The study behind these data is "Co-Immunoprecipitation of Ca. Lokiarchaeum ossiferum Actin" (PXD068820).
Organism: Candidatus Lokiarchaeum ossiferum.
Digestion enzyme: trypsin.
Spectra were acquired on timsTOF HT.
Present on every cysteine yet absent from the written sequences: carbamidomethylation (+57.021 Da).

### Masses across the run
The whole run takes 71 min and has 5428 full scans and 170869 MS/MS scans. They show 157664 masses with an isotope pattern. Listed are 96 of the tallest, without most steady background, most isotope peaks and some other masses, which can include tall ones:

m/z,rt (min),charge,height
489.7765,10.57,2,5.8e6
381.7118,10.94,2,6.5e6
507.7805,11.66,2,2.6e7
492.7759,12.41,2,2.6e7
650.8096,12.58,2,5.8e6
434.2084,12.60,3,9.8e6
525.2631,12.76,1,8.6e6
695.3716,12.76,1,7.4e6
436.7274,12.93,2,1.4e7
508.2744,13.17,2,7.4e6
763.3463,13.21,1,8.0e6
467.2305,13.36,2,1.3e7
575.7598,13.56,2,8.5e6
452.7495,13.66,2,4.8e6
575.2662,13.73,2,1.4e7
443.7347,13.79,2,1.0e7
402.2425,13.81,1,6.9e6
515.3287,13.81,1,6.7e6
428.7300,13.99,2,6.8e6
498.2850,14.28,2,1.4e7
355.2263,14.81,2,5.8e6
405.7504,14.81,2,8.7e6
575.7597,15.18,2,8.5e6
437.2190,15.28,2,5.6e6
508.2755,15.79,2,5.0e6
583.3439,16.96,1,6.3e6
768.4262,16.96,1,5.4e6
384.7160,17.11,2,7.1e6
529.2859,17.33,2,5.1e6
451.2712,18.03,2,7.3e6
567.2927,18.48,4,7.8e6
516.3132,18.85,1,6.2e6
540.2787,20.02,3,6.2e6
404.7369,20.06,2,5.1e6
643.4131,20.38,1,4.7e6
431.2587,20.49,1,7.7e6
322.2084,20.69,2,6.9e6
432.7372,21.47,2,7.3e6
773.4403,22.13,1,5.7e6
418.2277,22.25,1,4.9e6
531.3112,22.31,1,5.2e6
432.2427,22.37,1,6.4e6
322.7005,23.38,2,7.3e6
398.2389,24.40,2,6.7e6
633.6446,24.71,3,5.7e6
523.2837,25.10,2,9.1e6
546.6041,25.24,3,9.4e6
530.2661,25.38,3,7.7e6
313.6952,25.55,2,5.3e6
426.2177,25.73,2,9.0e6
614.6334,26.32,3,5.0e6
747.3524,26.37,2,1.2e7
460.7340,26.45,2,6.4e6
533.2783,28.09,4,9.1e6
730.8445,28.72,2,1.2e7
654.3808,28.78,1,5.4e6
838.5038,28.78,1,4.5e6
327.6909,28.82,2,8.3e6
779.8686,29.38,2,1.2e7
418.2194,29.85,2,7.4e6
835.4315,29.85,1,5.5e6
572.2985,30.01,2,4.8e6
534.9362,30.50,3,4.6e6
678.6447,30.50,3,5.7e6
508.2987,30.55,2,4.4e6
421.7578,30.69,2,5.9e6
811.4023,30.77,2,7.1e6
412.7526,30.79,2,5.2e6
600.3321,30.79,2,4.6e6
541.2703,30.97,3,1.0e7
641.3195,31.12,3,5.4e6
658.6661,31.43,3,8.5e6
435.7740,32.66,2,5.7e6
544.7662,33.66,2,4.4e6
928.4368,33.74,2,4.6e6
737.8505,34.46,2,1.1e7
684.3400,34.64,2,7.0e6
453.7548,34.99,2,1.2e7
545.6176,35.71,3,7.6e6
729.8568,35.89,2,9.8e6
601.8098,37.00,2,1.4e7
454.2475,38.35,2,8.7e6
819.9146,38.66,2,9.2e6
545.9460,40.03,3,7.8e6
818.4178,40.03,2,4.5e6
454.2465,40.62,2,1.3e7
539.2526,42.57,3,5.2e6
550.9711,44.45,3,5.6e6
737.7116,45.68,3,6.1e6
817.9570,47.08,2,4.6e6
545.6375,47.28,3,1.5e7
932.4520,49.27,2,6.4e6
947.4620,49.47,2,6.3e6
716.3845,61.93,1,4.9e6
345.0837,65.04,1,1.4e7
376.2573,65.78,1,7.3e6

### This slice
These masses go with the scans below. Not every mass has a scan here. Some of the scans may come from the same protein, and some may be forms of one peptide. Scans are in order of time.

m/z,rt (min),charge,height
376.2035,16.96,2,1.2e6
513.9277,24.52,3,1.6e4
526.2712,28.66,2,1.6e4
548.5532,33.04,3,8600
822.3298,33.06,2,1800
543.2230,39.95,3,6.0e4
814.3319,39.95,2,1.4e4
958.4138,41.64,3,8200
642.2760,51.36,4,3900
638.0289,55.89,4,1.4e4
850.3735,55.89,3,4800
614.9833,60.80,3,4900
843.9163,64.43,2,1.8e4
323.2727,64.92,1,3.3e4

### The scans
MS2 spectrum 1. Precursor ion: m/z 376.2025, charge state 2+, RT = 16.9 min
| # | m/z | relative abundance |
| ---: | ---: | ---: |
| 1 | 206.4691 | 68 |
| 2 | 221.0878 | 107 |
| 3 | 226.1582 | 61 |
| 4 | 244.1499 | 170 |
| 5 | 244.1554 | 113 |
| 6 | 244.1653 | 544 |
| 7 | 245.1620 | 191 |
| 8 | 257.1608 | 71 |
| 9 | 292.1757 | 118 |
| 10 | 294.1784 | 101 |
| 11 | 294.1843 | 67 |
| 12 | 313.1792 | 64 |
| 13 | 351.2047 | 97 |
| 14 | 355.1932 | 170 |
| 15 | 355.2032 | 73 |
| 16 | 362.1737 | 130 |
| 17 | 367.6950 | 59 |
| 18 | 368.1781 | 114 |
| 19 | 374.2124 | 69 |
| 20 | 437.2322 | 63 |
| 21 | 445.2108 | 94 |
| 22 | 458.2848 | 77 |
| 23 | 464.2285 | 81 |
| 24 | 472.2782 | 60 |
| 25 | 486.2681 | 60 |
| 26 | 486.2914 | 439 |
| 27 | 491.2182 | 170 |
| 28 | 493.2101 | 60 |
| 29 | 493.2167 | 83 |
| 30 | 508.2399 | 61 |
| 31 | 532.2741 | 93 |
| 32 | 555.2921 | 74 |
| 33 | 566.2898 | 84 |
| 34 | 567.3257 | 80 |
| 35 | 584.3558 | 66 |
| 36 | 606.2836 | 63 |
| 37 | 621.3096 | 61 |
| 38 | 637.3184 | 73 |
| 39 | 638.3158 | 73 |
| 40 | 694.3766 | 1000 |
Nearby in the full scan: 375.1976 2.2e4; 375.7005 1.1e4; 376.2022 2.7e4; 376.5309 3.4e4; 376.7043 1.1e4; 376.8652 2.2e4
First choice: GQ[Ammonia-loss]PLEPK
ID confidence: unlikely, 35%
Peak annotations:
244.17  y2
292.18  y5²⁺
355.19  y3-H2O
362.17  b4-NH3
486.29  y4
491.22  b5-NH3
508.24  b5
694.38  y6

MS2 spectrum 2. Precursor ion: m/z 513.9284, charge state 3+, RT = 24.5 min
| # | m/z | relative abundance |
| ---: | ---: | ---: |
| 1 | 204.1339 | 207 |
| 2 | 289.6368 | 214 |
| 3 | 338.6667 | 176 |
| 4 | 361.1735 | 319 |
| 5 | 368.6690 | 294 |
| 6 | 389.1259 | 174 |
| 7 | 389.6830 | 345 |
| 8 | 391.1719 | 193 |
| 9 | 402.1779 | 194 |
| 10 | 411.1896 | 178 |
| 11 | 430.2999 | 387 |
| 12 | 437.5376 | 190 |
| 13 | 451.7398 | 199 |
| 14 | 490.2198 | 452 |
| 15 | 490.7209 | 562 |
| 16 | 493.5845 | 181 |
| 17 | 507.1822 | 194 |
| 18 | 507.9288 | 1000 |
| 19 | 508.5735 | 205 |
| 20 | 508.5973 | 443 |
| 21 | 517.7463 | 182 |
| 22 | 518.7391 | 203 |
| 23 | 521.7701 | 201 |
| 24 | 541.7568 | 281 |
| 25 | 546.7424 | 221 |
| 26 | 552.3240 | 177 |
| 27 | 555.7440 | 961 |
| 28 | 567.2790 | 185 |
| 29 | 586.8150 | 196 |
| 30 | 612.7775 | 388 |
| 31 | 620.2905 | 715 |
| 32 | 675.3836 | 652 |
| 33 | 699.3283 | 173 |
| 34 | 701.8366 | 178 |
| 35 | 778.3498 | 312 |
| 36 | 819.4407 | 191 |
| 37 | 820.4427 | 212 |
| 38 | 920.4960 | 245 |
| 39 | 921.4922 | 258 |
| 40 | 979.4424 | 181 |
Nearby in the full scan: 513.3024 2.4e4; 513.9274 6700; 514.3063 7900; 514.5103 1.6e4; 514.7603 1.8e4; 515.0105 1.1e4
First choice: HRNPDTGSGGMLLGK
ID confidence: confident, 99%
From: L-erythro-3,5-diaminohexanoate dehydrogenase N-terminal domain-containing protein (NEF87_002591, A0ABY6HUP6)
Peak annotations:
204.13  y2
361.17  b6²⁺
389.68  b7²⁺
430.30  y4
451.74  y10-H2O²⁺
490.22  b10²⁺
507.93  p-H2O³⁺
546.74  b11-H2O²⁺
555.74  b11²⁺
620.29  b5
675.38  y7
778.35  b7
819.44  y9
920.50  y10
921.49  y10+i
979.44  b10

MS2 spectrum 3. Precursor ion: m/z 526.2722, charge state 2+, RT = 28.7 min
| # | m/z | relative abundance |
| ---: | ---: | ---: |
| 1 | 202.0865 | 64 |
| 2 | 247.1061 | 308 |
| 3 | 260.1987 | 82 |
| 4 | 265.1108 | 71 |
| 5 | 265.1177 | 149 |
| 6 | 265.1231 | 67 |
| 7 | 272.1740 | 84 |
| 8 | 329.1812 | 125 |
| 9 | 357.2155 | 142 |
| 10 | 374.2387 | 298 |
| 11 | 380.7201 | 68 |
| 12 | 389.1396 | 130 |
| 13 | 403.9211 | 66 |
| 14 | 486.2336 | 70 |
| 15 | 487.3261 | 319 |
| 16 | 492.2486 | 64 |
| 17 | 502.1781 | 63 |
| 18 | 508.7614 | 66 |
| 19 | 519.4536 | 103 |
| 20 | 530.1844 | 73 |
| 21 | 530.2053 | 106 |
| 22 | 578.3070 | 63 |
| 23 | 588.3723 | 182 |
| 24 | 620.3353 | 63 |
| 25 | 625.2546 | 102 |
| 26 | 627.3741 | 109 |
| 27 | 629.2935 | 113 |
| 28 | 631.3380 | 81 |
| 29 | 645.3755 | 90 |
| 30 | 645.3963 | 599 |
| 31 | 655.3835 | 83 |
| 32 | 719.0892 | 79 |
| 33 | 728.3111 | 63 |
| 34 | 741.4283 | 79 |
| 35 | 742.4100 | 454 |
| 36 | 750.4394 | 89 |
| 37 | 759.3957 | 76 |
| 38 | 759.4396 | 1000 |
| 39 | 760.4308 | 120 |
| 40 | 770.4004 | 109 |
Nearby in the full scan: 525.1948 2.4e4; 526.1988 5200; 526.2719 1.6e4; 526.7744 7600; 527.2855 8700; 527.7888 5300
First choice: EYNGTINIK
ID confidence: confident, 99%
From: H(2):CoB-CoM heterodisulfide,ferredoxin reductase subunit B (NEF87_001640, A0ABY6HPB2)
Peak annotations:
260.20  y2
265.12  a2
329.18  int. TIN
357.22  y3-NH3
374.24  y3
487.33  y4
588.37  y5
645.40  y6
741.43  y7-H2O
742.41  y7-NH3
759.44  y7

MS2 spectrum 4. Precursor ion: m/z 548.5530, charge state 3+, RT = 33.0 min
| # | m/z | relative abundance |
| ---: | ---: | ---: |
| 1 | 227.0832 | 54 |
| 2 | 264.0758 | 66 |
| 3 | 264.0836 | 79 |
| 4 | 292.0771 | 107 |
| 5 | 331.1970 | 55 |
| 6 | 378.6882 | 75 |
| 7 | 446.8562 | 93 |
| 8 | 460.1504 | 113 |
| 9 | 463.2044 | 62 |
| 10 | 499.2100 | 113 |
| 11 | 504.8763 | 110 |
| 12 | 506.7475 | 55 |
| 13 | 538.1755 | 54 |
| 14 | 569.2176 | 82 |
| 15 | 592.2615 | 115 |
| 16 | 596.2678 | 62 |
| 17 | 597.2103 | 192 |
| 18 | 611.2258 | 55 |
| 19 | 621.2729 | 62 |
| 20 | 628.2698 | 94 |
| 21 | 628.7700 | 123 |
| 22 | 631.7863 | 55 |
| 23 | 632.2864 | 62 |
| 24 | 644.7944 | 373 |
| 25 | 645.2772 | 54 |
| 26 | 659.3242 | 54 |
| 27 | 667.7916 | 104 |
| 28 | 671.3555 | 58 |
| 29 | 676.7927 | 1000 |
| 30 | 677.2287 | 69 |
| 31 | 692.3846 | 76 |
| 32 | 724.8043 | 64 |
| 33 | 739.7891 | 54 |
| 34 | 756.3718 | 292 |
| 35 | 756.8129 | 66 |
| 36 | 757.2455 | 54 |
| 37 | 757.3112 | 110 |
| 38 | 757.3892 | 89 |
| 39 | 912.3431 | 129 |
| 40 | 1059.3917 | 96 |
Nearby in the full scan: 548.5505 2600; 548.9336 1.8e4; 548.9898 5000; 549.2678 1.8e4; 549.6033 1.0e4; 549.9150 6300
First choice: MCPSCDHPM[Oxidation]AFFK
ID confidence: probable, 90%
From: Ferritin-like diiron domain-containing protein (NEF87_002171, A0ABY6HTK6)
Peak annotations:
264.08  a2
292.08  b2
378.69  y6²⁺
460.15  int. PSCD
463.20  int. PM[Oxidation]AF
504.88  y12³⁺
596.27  y10-CH4SO²⁺
597.21  int. PSCDH
628.27  y10²⁺
628.77  y10²⁺+i
644.79  y11-CH4SO²⁺
659.32  y5
667.79  y11-H2O²⁺
676.79  y11²⁺
724.80  y12-CH4SO²⁺
756.37  y6
756.81  y12²⁺
757.31  y12²⁺+i

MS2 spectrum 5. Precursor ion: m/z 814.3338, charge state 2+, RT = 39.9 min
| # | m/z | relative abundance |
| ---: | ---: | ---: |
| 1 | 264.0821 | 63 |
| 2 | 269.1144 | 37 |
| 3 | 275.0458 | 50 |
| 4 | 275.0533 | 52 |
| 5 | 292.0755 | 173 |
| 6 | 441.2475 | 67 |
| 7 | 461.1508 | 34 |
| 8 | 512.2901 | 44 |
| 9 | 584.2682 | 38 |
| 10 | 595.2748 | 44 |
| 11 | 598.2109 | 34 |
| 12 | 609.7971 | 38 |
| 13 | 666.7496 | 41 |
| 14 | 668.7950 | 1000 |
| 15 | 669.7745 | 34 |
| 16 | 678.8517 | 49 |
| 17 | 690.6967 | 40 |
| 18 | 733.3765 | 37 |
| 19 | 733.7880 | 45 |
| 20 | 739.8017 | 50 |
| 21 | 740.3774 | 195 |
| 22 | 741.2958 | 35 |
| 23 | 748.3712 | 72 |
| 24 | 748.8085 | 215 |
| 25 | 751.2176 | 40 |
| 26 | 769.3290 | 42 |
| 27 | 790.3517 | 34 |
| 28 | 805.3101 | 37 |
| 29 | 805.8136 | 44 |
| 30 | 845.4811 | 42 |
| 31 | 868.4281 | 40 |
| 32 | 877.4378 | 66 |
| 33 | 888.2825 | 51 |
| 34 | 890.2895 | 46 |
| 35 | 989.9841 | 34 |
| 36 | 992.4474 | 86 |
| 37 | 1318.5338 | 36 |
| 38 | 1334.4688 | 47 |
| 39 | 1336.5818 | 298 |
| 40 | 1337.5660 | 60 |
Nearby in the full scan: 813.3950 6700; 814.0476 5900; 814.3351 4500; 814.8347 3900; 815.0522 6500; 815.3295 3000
Against scan 4, this peptide measures about 15.98 Da lighter. The peaks in common include scan 4's b2. Moved by the same mass, divided by the ion's charge: that scan's y6 to 740.38, y11²⁺ to 668.80, y12²⁺ to 748.81.
First choice: MCPSCDHPMAFFK
ID confidence: confident, 99%
From: Ferritin-like diiron domain-containing protein (NEF87_002171, A0ABY6HTK6)
Peak annotations:
264.08  a2
292.08  b2
441.25  y3
512.29  y4
668.80  y11²⁺
739.80  y12-H2O²⁺
740.38  y6
748.81  y12²⁺
751.22  b6
805.31  p-H2O²⁺
805.81  p-NH3²⁺
877.44  y7
888.28  b7
992.45  y8
1334.47  b11
1336.58  y11

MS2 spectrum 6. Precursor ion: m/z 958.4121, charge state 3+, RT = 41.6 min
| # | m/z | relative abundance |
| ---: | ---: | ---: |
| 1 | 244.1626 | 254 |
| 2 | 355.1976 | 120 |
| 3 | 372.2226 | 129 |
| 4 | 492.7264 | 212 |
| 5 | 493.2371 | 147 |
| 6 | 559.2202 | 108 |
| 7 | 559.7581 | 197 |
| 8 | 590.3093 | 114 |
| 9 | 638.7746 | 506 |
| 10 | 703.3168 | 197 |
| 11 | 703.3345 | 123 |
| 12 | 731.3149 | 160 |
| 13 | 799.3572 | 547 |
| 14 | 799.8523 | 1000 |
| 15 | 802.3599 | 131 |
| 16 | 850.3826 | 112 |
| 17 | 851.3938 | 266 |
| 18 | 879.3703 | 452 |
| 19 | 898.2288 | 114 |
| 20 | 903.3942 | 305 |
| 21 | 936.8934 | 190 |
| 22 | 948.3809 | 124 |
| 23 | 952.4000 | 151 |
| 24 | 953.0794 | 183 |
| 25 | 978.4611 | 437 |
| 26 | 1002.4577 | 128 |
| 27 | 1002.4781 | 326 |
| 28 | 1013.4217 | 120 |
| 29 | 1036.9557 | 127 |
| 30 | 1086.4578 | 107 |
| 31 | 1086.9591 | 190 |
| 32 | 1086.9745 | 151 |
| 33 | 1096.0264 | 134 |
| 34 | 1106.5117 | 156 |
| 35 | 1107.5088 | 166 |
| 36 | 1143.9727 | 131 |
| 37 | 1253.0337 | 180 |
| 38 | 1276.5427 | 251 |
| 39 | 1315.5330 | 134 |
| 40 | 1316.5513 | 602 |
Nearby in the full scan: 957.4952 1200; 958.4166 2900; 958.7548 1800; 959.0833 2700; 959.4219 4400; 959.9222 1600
First choice: RADADCLTVNCPSCFQQFDSEQPK
ID confidence: probable, 90%
From: H(2):CoB-CoM heterodisulfide,ferredoxin reductase subunit B (NEF87_001640, A0ABY6HPB2)
Peak annotations:
244.16  y2
355.20  y3-NH3
372.22  y3
492.73  b9-H2O²⁺
638.77  b11²⁺
703.33  y6
799.36  y13²⁺
799.85  y13²⁺+i
802.36  b7
850.38  y7
879.37  y14²⁺
903.39  b8
948.38  b16²⁺
952.40  p-H2O³⁺
978.46  y8
1002.46  b9
1106.51  y9
1107.51  y9+i
1276.54  b11
1315.53  b22²⁺

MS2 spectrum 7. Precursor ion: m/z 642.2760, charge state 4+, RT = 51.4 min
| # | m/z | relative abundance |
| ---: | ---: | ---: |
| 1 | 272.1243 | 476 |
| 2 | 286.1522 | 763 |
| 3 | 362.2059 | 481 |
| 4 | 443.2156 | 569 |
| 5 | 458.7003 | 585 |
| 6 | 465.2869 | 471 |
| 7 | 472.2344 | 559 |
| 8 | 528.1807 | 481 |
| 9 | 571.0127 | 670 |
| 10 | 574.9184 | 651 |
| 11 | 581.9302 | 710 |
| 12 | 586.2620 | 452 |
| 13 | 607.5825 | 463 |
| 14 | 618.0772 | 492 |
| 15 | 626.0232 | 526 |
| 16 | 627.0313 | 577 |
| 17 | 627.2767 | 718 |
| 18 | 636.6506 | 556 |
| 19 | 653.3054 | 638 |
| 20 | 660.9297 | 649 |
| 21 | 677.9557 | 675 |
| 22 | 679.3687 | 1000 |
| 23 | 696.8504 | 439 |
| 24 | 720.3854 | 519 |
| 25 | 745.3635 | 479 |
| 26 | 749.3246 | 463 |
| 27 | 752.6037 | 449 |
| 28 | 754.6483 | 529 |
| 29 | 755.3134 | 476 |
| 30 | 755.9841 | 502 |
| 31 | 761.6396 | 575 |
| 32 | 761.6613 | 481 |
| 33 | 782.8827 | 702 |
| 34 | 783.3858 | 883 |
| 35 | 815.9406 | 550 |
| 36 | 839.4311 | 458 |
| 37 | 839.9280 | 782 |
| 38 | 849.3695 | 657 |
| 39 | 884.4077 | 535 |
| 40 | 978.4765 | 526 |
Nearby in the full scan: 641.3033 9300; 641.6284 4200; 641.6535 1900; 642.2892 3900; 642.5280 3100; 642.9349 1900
First choice: VWWLCM[Oxidation]ECGYWHYAEHPPK as its M+1 isotope
ID confidence: unlikely, 20%
Other possibilities: VWWLCMECGYW[Oxidation]HYAEHPPK as its M+1 isotope (unlikely, 5%)
From: Ferritin-like diiron domain-containing protein (NEF87_002171, A0ABY6HTK6), if the peptide is right
Peak annotations, taking the likeliest candidate:
286.15  b2
443.22  y10³⁺
472.23  b3
607.58  y14³⁺
626.02  p-CH4SO⁴⁺
660.93  y15³⁺
745.36  b5
978.48  y8

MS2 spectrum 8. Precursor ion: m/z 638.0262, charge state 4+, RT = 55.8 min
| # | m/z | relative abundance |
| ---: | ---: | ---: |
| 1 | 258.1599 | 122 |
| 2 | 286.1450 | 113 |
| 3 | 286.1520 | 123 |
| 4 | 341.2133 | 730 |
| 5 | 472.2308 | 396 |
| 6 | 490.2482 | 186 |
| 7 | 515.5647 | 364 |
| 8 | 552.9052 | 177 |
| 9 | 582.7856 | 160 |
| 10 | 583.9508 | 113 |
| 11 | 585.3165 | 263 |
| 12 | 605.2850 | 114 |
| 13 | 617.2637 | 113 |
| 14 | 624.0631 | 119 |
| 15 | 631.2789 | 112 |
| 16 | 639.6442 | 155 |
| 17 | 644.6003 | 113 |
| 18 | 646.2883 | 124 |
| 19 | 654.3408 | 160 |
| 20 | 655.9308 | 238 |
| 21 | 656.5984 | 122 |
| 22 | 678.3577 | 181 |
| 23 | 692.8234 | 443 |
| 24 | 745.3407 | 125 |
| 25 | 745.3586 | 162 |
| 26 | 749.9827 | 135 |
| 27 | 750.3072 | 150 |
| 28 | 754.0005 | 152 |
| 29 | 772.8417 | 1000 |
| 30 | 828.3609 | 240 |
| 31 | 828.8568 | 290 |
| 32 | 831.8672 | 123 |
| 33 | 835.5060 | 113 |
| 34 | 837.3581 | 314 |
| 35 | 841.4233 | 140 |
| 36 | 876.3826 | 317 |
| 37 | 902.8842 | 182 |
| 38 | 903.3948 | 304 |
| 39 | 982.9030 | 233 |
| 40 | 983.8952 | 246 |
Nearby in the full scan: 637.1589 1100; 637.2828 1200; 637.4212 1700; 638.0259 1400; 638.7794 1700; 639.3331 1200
First choice: VWWLCMECGYWHYAEHPPK
ID confidence: confident, 99%
From: Ferritin-like diiron domain-containing protein (NEF87_002171, A0ABY6HTK6)
Peak annotations:
258.16  a2
286.15  b2
341.21  y3
472.23  b3
515.56  y12³⁺
582.79  y9²⁺
585.32  b4
678.36  y6
692.82  y11²⁺
745.34  b5
772.84  y12²⁺
828.36  y13-H2O²⁺
828.86  y13-NH3²⁺
837.36  y13²⁺
841.42  y7
876.38  b6
902.88  y14²⁺
982.90  y15²⁺

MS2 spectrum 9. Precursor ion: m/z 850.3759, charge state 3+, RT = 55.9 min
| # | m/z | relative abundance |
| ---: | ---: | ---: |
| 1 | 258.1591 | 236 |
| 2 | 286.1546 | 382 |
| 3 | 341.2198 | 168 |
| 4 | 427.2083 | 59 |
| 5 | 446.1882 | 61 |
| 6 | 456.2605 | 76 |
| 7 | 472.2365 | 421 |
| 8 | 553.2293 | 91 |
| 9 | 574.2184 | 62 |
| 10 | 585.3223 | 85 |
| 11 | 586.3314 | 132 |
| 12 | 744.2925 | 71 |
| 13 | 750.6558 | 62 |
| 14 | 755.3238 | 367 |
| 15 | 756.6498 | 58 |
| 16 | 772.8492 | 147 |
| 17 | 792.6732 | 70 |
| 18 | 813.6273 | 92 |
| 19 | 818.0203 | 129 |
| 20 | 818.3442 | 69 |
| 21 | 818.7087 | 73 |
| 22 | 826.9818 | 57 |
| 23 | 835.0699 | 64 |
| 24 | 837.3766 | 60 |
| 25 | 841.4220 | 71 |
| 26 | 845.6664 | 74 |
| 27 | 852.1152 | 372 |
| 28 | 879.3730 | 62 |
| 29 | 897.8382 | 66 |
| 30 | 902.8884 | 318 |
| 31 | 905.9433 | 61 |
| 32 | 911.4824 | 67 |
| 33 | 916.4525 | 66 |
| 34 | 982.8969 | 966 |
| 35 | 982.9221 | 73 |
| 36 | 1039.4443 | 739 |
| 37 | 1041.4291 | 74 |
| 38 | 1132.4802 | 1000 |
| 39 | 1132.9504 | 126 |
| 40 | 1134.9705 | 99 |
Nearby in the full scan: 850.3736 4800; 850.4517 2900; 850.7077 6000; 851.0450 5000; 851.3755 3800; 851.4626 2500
Same neutral mass as scan 8, at another charge and at about the same time. Shared peaks include scan 8's b3, b4, y3, y7, y12²⁺, y13²⁺, y14²⁺ and y15²⁺.
First choice: VWWLCMECGYWHYAEHPPK
ID confidence: probable, 90%
From: Ferritin-like diiron domain-containing protein (NEF87_002171, A0ABY6HTK6)
Peak annotations:
258.16  a2
286.15  b2
341.22  y3
472.24  b3
585.32  b4
755.32  y17³⁺
772.85  y12²⁺
837.38  y13²⁺
841.42  y7
902.89  y14²⁺
982.90  y15²⁺
1039.44  y16²⁺
1132.48  y17²⁺

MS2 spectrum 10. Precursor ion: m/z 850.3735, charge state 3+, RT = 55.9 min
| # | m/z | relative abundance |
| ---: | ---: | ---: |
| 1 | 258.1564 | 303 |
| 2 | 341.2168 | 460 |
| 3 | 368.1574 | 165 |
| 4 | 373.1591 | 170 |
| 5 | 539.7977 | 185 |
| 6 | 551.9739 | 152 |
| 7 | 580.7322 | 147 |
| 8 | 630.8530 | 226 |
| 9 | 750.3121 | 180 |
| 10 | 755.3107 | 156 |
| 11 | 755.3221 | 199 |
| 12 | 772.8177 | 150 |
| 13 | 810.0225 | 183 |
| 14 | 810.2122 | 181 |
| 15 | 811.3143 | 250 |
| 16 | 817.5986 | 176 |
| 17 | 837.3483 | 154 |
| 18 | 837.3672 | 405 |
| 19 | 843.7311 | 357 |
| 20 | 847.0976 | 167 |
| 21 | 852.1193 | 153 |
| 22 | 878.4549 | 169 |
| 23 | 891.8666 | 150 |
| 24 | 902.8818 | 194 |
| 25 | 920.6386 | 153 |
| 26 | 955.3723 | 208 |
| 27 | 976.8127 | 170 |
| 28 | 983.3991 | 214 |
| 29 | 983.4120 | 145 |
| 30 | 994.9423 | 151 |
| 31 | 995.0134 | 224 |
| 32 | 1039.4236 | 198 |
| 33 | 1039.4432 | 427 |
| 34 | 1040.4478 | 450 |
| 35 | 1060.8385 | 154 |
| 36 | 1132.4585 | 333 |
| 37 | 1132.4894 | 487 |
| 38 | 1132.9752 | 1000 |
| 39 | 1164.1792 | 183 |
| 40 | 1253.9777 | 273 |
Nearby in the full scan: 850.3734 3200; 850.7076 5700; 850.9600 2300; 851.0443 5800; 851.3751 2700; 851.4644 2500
Same precursor as scan 9 and at about the same time. Recurring here: that scan's y3, y13²⁺, y14²⁺, y16²⁺, y17²⁺ and y17³⁺.
First choice: VWWLCMECGYWHYAEHPPK
ID confidence: probable, 90%
From: Ferritin-like diiron domain-containing protein (NEF87_002171, A0ABY6HTK6)
Peak annotations:
258.16  a2
341.22  y3
755.32  y17³⁺
837.37  y13²⁺
902.88  y14²⁺
1039.44  y16²⁺
1132.49  y17²⁺

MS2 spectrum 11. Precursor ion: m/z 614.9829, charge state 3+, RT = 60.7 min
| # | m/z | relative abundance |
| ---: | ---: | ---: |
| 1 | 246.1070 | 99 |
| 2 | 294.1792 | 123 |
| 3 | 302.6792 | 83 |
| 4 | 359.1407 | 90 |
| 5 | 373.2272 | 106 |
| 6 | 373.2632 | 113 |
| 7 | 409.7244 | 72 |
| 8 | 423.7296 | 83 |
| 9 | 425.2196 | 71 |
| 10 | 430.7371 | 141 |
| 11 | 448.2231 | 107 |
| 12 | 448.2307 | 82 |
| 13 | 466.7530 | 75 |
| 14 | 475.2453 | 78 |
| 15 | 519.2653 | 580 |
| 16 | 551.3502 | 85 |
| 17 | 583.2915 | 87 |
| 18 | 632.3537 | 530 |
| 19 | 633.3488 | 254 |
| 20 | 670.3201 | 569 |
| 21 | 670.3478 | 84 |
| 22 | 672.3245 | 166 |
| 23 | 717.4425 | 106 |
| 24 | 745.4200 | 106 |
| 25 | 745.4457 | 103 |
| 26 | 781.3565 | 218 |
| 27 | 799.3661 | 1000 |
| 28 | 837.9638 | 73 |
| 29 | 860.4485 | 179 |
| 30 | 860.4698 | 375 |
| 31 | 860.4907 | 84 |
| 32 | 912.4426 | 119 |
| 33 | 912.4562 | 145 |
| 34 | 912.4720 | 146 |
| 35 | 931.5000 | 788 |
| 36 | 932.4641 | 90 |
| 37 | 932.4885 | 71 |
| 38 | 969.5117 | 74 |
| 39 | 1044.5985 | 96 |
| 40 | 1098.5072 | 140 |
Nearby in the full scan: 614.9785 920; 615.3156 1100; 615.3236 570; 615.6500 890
First choice: RYQAILDALESASMFK
ID confidence: confident, 99%
From: Ferritin-like diiron domain-containing protein (NEF87_002171, A0ABY6HTK6)
Peak annotations:
246.11  int. SAS
294.18  y2
373.23  b6²⁺
425.22  y3
430.74  b7²⁺
448.22  y8-NH3²⁺
448.23  b3
519.27  b4
583.29  y5
632.35  b5
670.32  y6
717.44  a6
745.45  b6
781.36  y7-H2O
799.37  y7
860.47  b7
912.46  y8
931.50  b8
1044.60  b9
1098.51  y10

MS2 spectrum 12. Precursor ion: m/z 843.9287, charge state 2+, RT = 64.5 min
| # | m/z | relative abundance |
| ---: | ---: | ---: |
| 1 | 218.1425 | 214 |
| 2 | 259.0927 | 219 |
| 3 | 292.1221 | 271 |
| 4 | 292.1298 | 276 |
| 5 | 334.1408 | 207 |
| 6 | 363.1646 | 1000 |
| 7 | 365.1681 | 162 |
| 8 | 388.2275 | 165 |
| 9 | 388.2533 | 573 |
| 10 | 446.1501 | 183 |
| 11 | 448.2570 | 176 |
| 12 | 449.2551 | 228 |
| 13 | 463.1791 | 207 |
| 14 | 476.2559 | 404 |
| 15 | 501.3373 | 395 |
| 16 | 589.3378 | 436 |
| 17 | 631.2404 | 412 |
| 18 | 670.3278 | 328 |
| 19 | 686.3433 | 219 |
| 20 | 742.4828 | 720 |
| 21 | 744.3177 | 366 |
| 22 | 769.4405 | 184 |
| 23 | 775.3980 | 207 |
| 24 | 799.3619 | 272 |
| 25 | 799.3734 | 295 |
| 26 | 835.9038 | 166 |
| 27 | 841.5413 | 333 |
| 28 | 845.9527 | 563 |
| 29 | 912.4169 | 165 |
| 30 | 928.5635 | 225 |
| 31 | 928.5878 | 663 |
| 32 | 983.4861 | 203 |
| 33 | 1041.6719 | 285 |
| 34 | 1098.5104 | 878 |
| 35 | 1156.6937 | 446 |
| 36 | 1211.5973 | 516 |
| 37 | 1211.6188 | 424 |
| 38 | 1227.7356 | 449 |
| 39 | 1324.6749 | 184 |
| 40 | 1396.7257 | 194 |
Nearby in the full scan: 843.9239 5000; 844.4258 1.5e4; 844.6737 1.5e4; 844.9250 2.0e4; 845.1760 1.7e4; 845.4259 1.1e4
Relative to scan 11, the neutral mass is about 156.08 Da lighter. Shared peaks include scan 11's y6, y7 and y10. Shifted by that mass: that scan's b8 to 775.40 (b7 here).
First choice: YQAILDALESASMFK
ID confidence: confident, 99%
From: Ferritin-like diiron domain-containing protein (NEF87_002171, A0ABY6HTK6)
Peak annotations:
292.13  b2
363.16  b3
448.26  a4
476.26  b4
589.34  b5
670.33  y6
686.34  b6-H2O
775.40  b7
799.36  y7
983.49  y9
1098.51  y10
1211.60  y11
1324.67  y12

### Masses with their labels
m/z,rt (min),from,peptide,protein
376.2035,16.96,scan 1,GQ[Ammonia-loss]PLEPK (only a guess),-
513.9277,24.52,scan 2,HRNPDTGSGGMLLGK,"L-erythro-3,5-diaminohexanoate dehydrogenase N-terminal domain-containing protein (A0ABY6HUP6)"
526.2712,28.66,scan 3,EYNGTINIK,"H(2):CoB-CoM heterodisulfide,ferredoxin reductase subunit B (A0ABY6HPB2)"
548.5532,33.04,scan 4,MCPSCDHPM[Oxidation]AFFK,Ferritin-like diiron domain-containing protein (A0ABY6HTK6)
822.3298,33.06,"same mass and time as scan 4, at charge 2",MCPSCDHPM[Oxidation]AFFK,Ferritin-like diiron domain-containing protein (A0ABY6HTK6)
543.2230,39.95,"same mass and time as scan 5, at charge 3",MCPSCDHPMAFFK,Ferritin-like diiron domain-containing protein (A0ABY6HTK6)
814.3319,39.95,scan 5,MCPSCDHPMAFFK,Ferritin-like diiron domain-containing protein (A0ABY6HTK6)
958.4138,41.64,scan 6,RADADCLTVNCPSCFQQFDSEQPK,"H(2):CoB-CoM heterodisulfide,ferredoxin reductase subunit B (A0ABY6HPB2)"
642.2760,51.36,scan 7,VWWLCM[Oxidation]ECGYWHYAEHPPK as its M+1 isotope (only a guess),"Ferritin-like diiron domain-containing protein (A0ABY6HTK6), if the peptide is right"
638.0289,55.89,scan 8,VWWLCMECGYWHYAEHPPK,Ferritin-like diiron domain-containing protein (A0ABY6HTK6)
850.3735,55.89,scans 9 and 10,VWWLCMECGYWHYAEHPPK,Ferritin-like diiron domain-containing protein (A0ABY6HTK6)
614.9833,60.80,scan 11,RYQAILDALESASMFK,Ferritin-like diiron domain-containing protein (A0ABY6HTK6)
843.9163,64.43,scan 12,YQAILDALESASMFK,Ferritin-like diiron domain-containing protein (A0ABY6HTK6)
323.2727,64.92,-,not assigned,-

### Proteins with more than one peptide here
- Scans 3 and 6: 2 peptides of H(2):CoB-CoM heterodisulfide,ferredoxin reductase subunit B (NEF87_001640, A0ABY6HPB2). These scans cover residues 112-120 and 221-244 of its 295 residues.
- Scans 4, 5, 8, 9, 10, 11 and 12: 4 peptides of Ferritin-like diiron domain-containing protein (NEF87_002171, A0ABY6HTK6). These scans cover residues 155-170 and 175-206 of its 213 residues. Scan 7 may belong here too.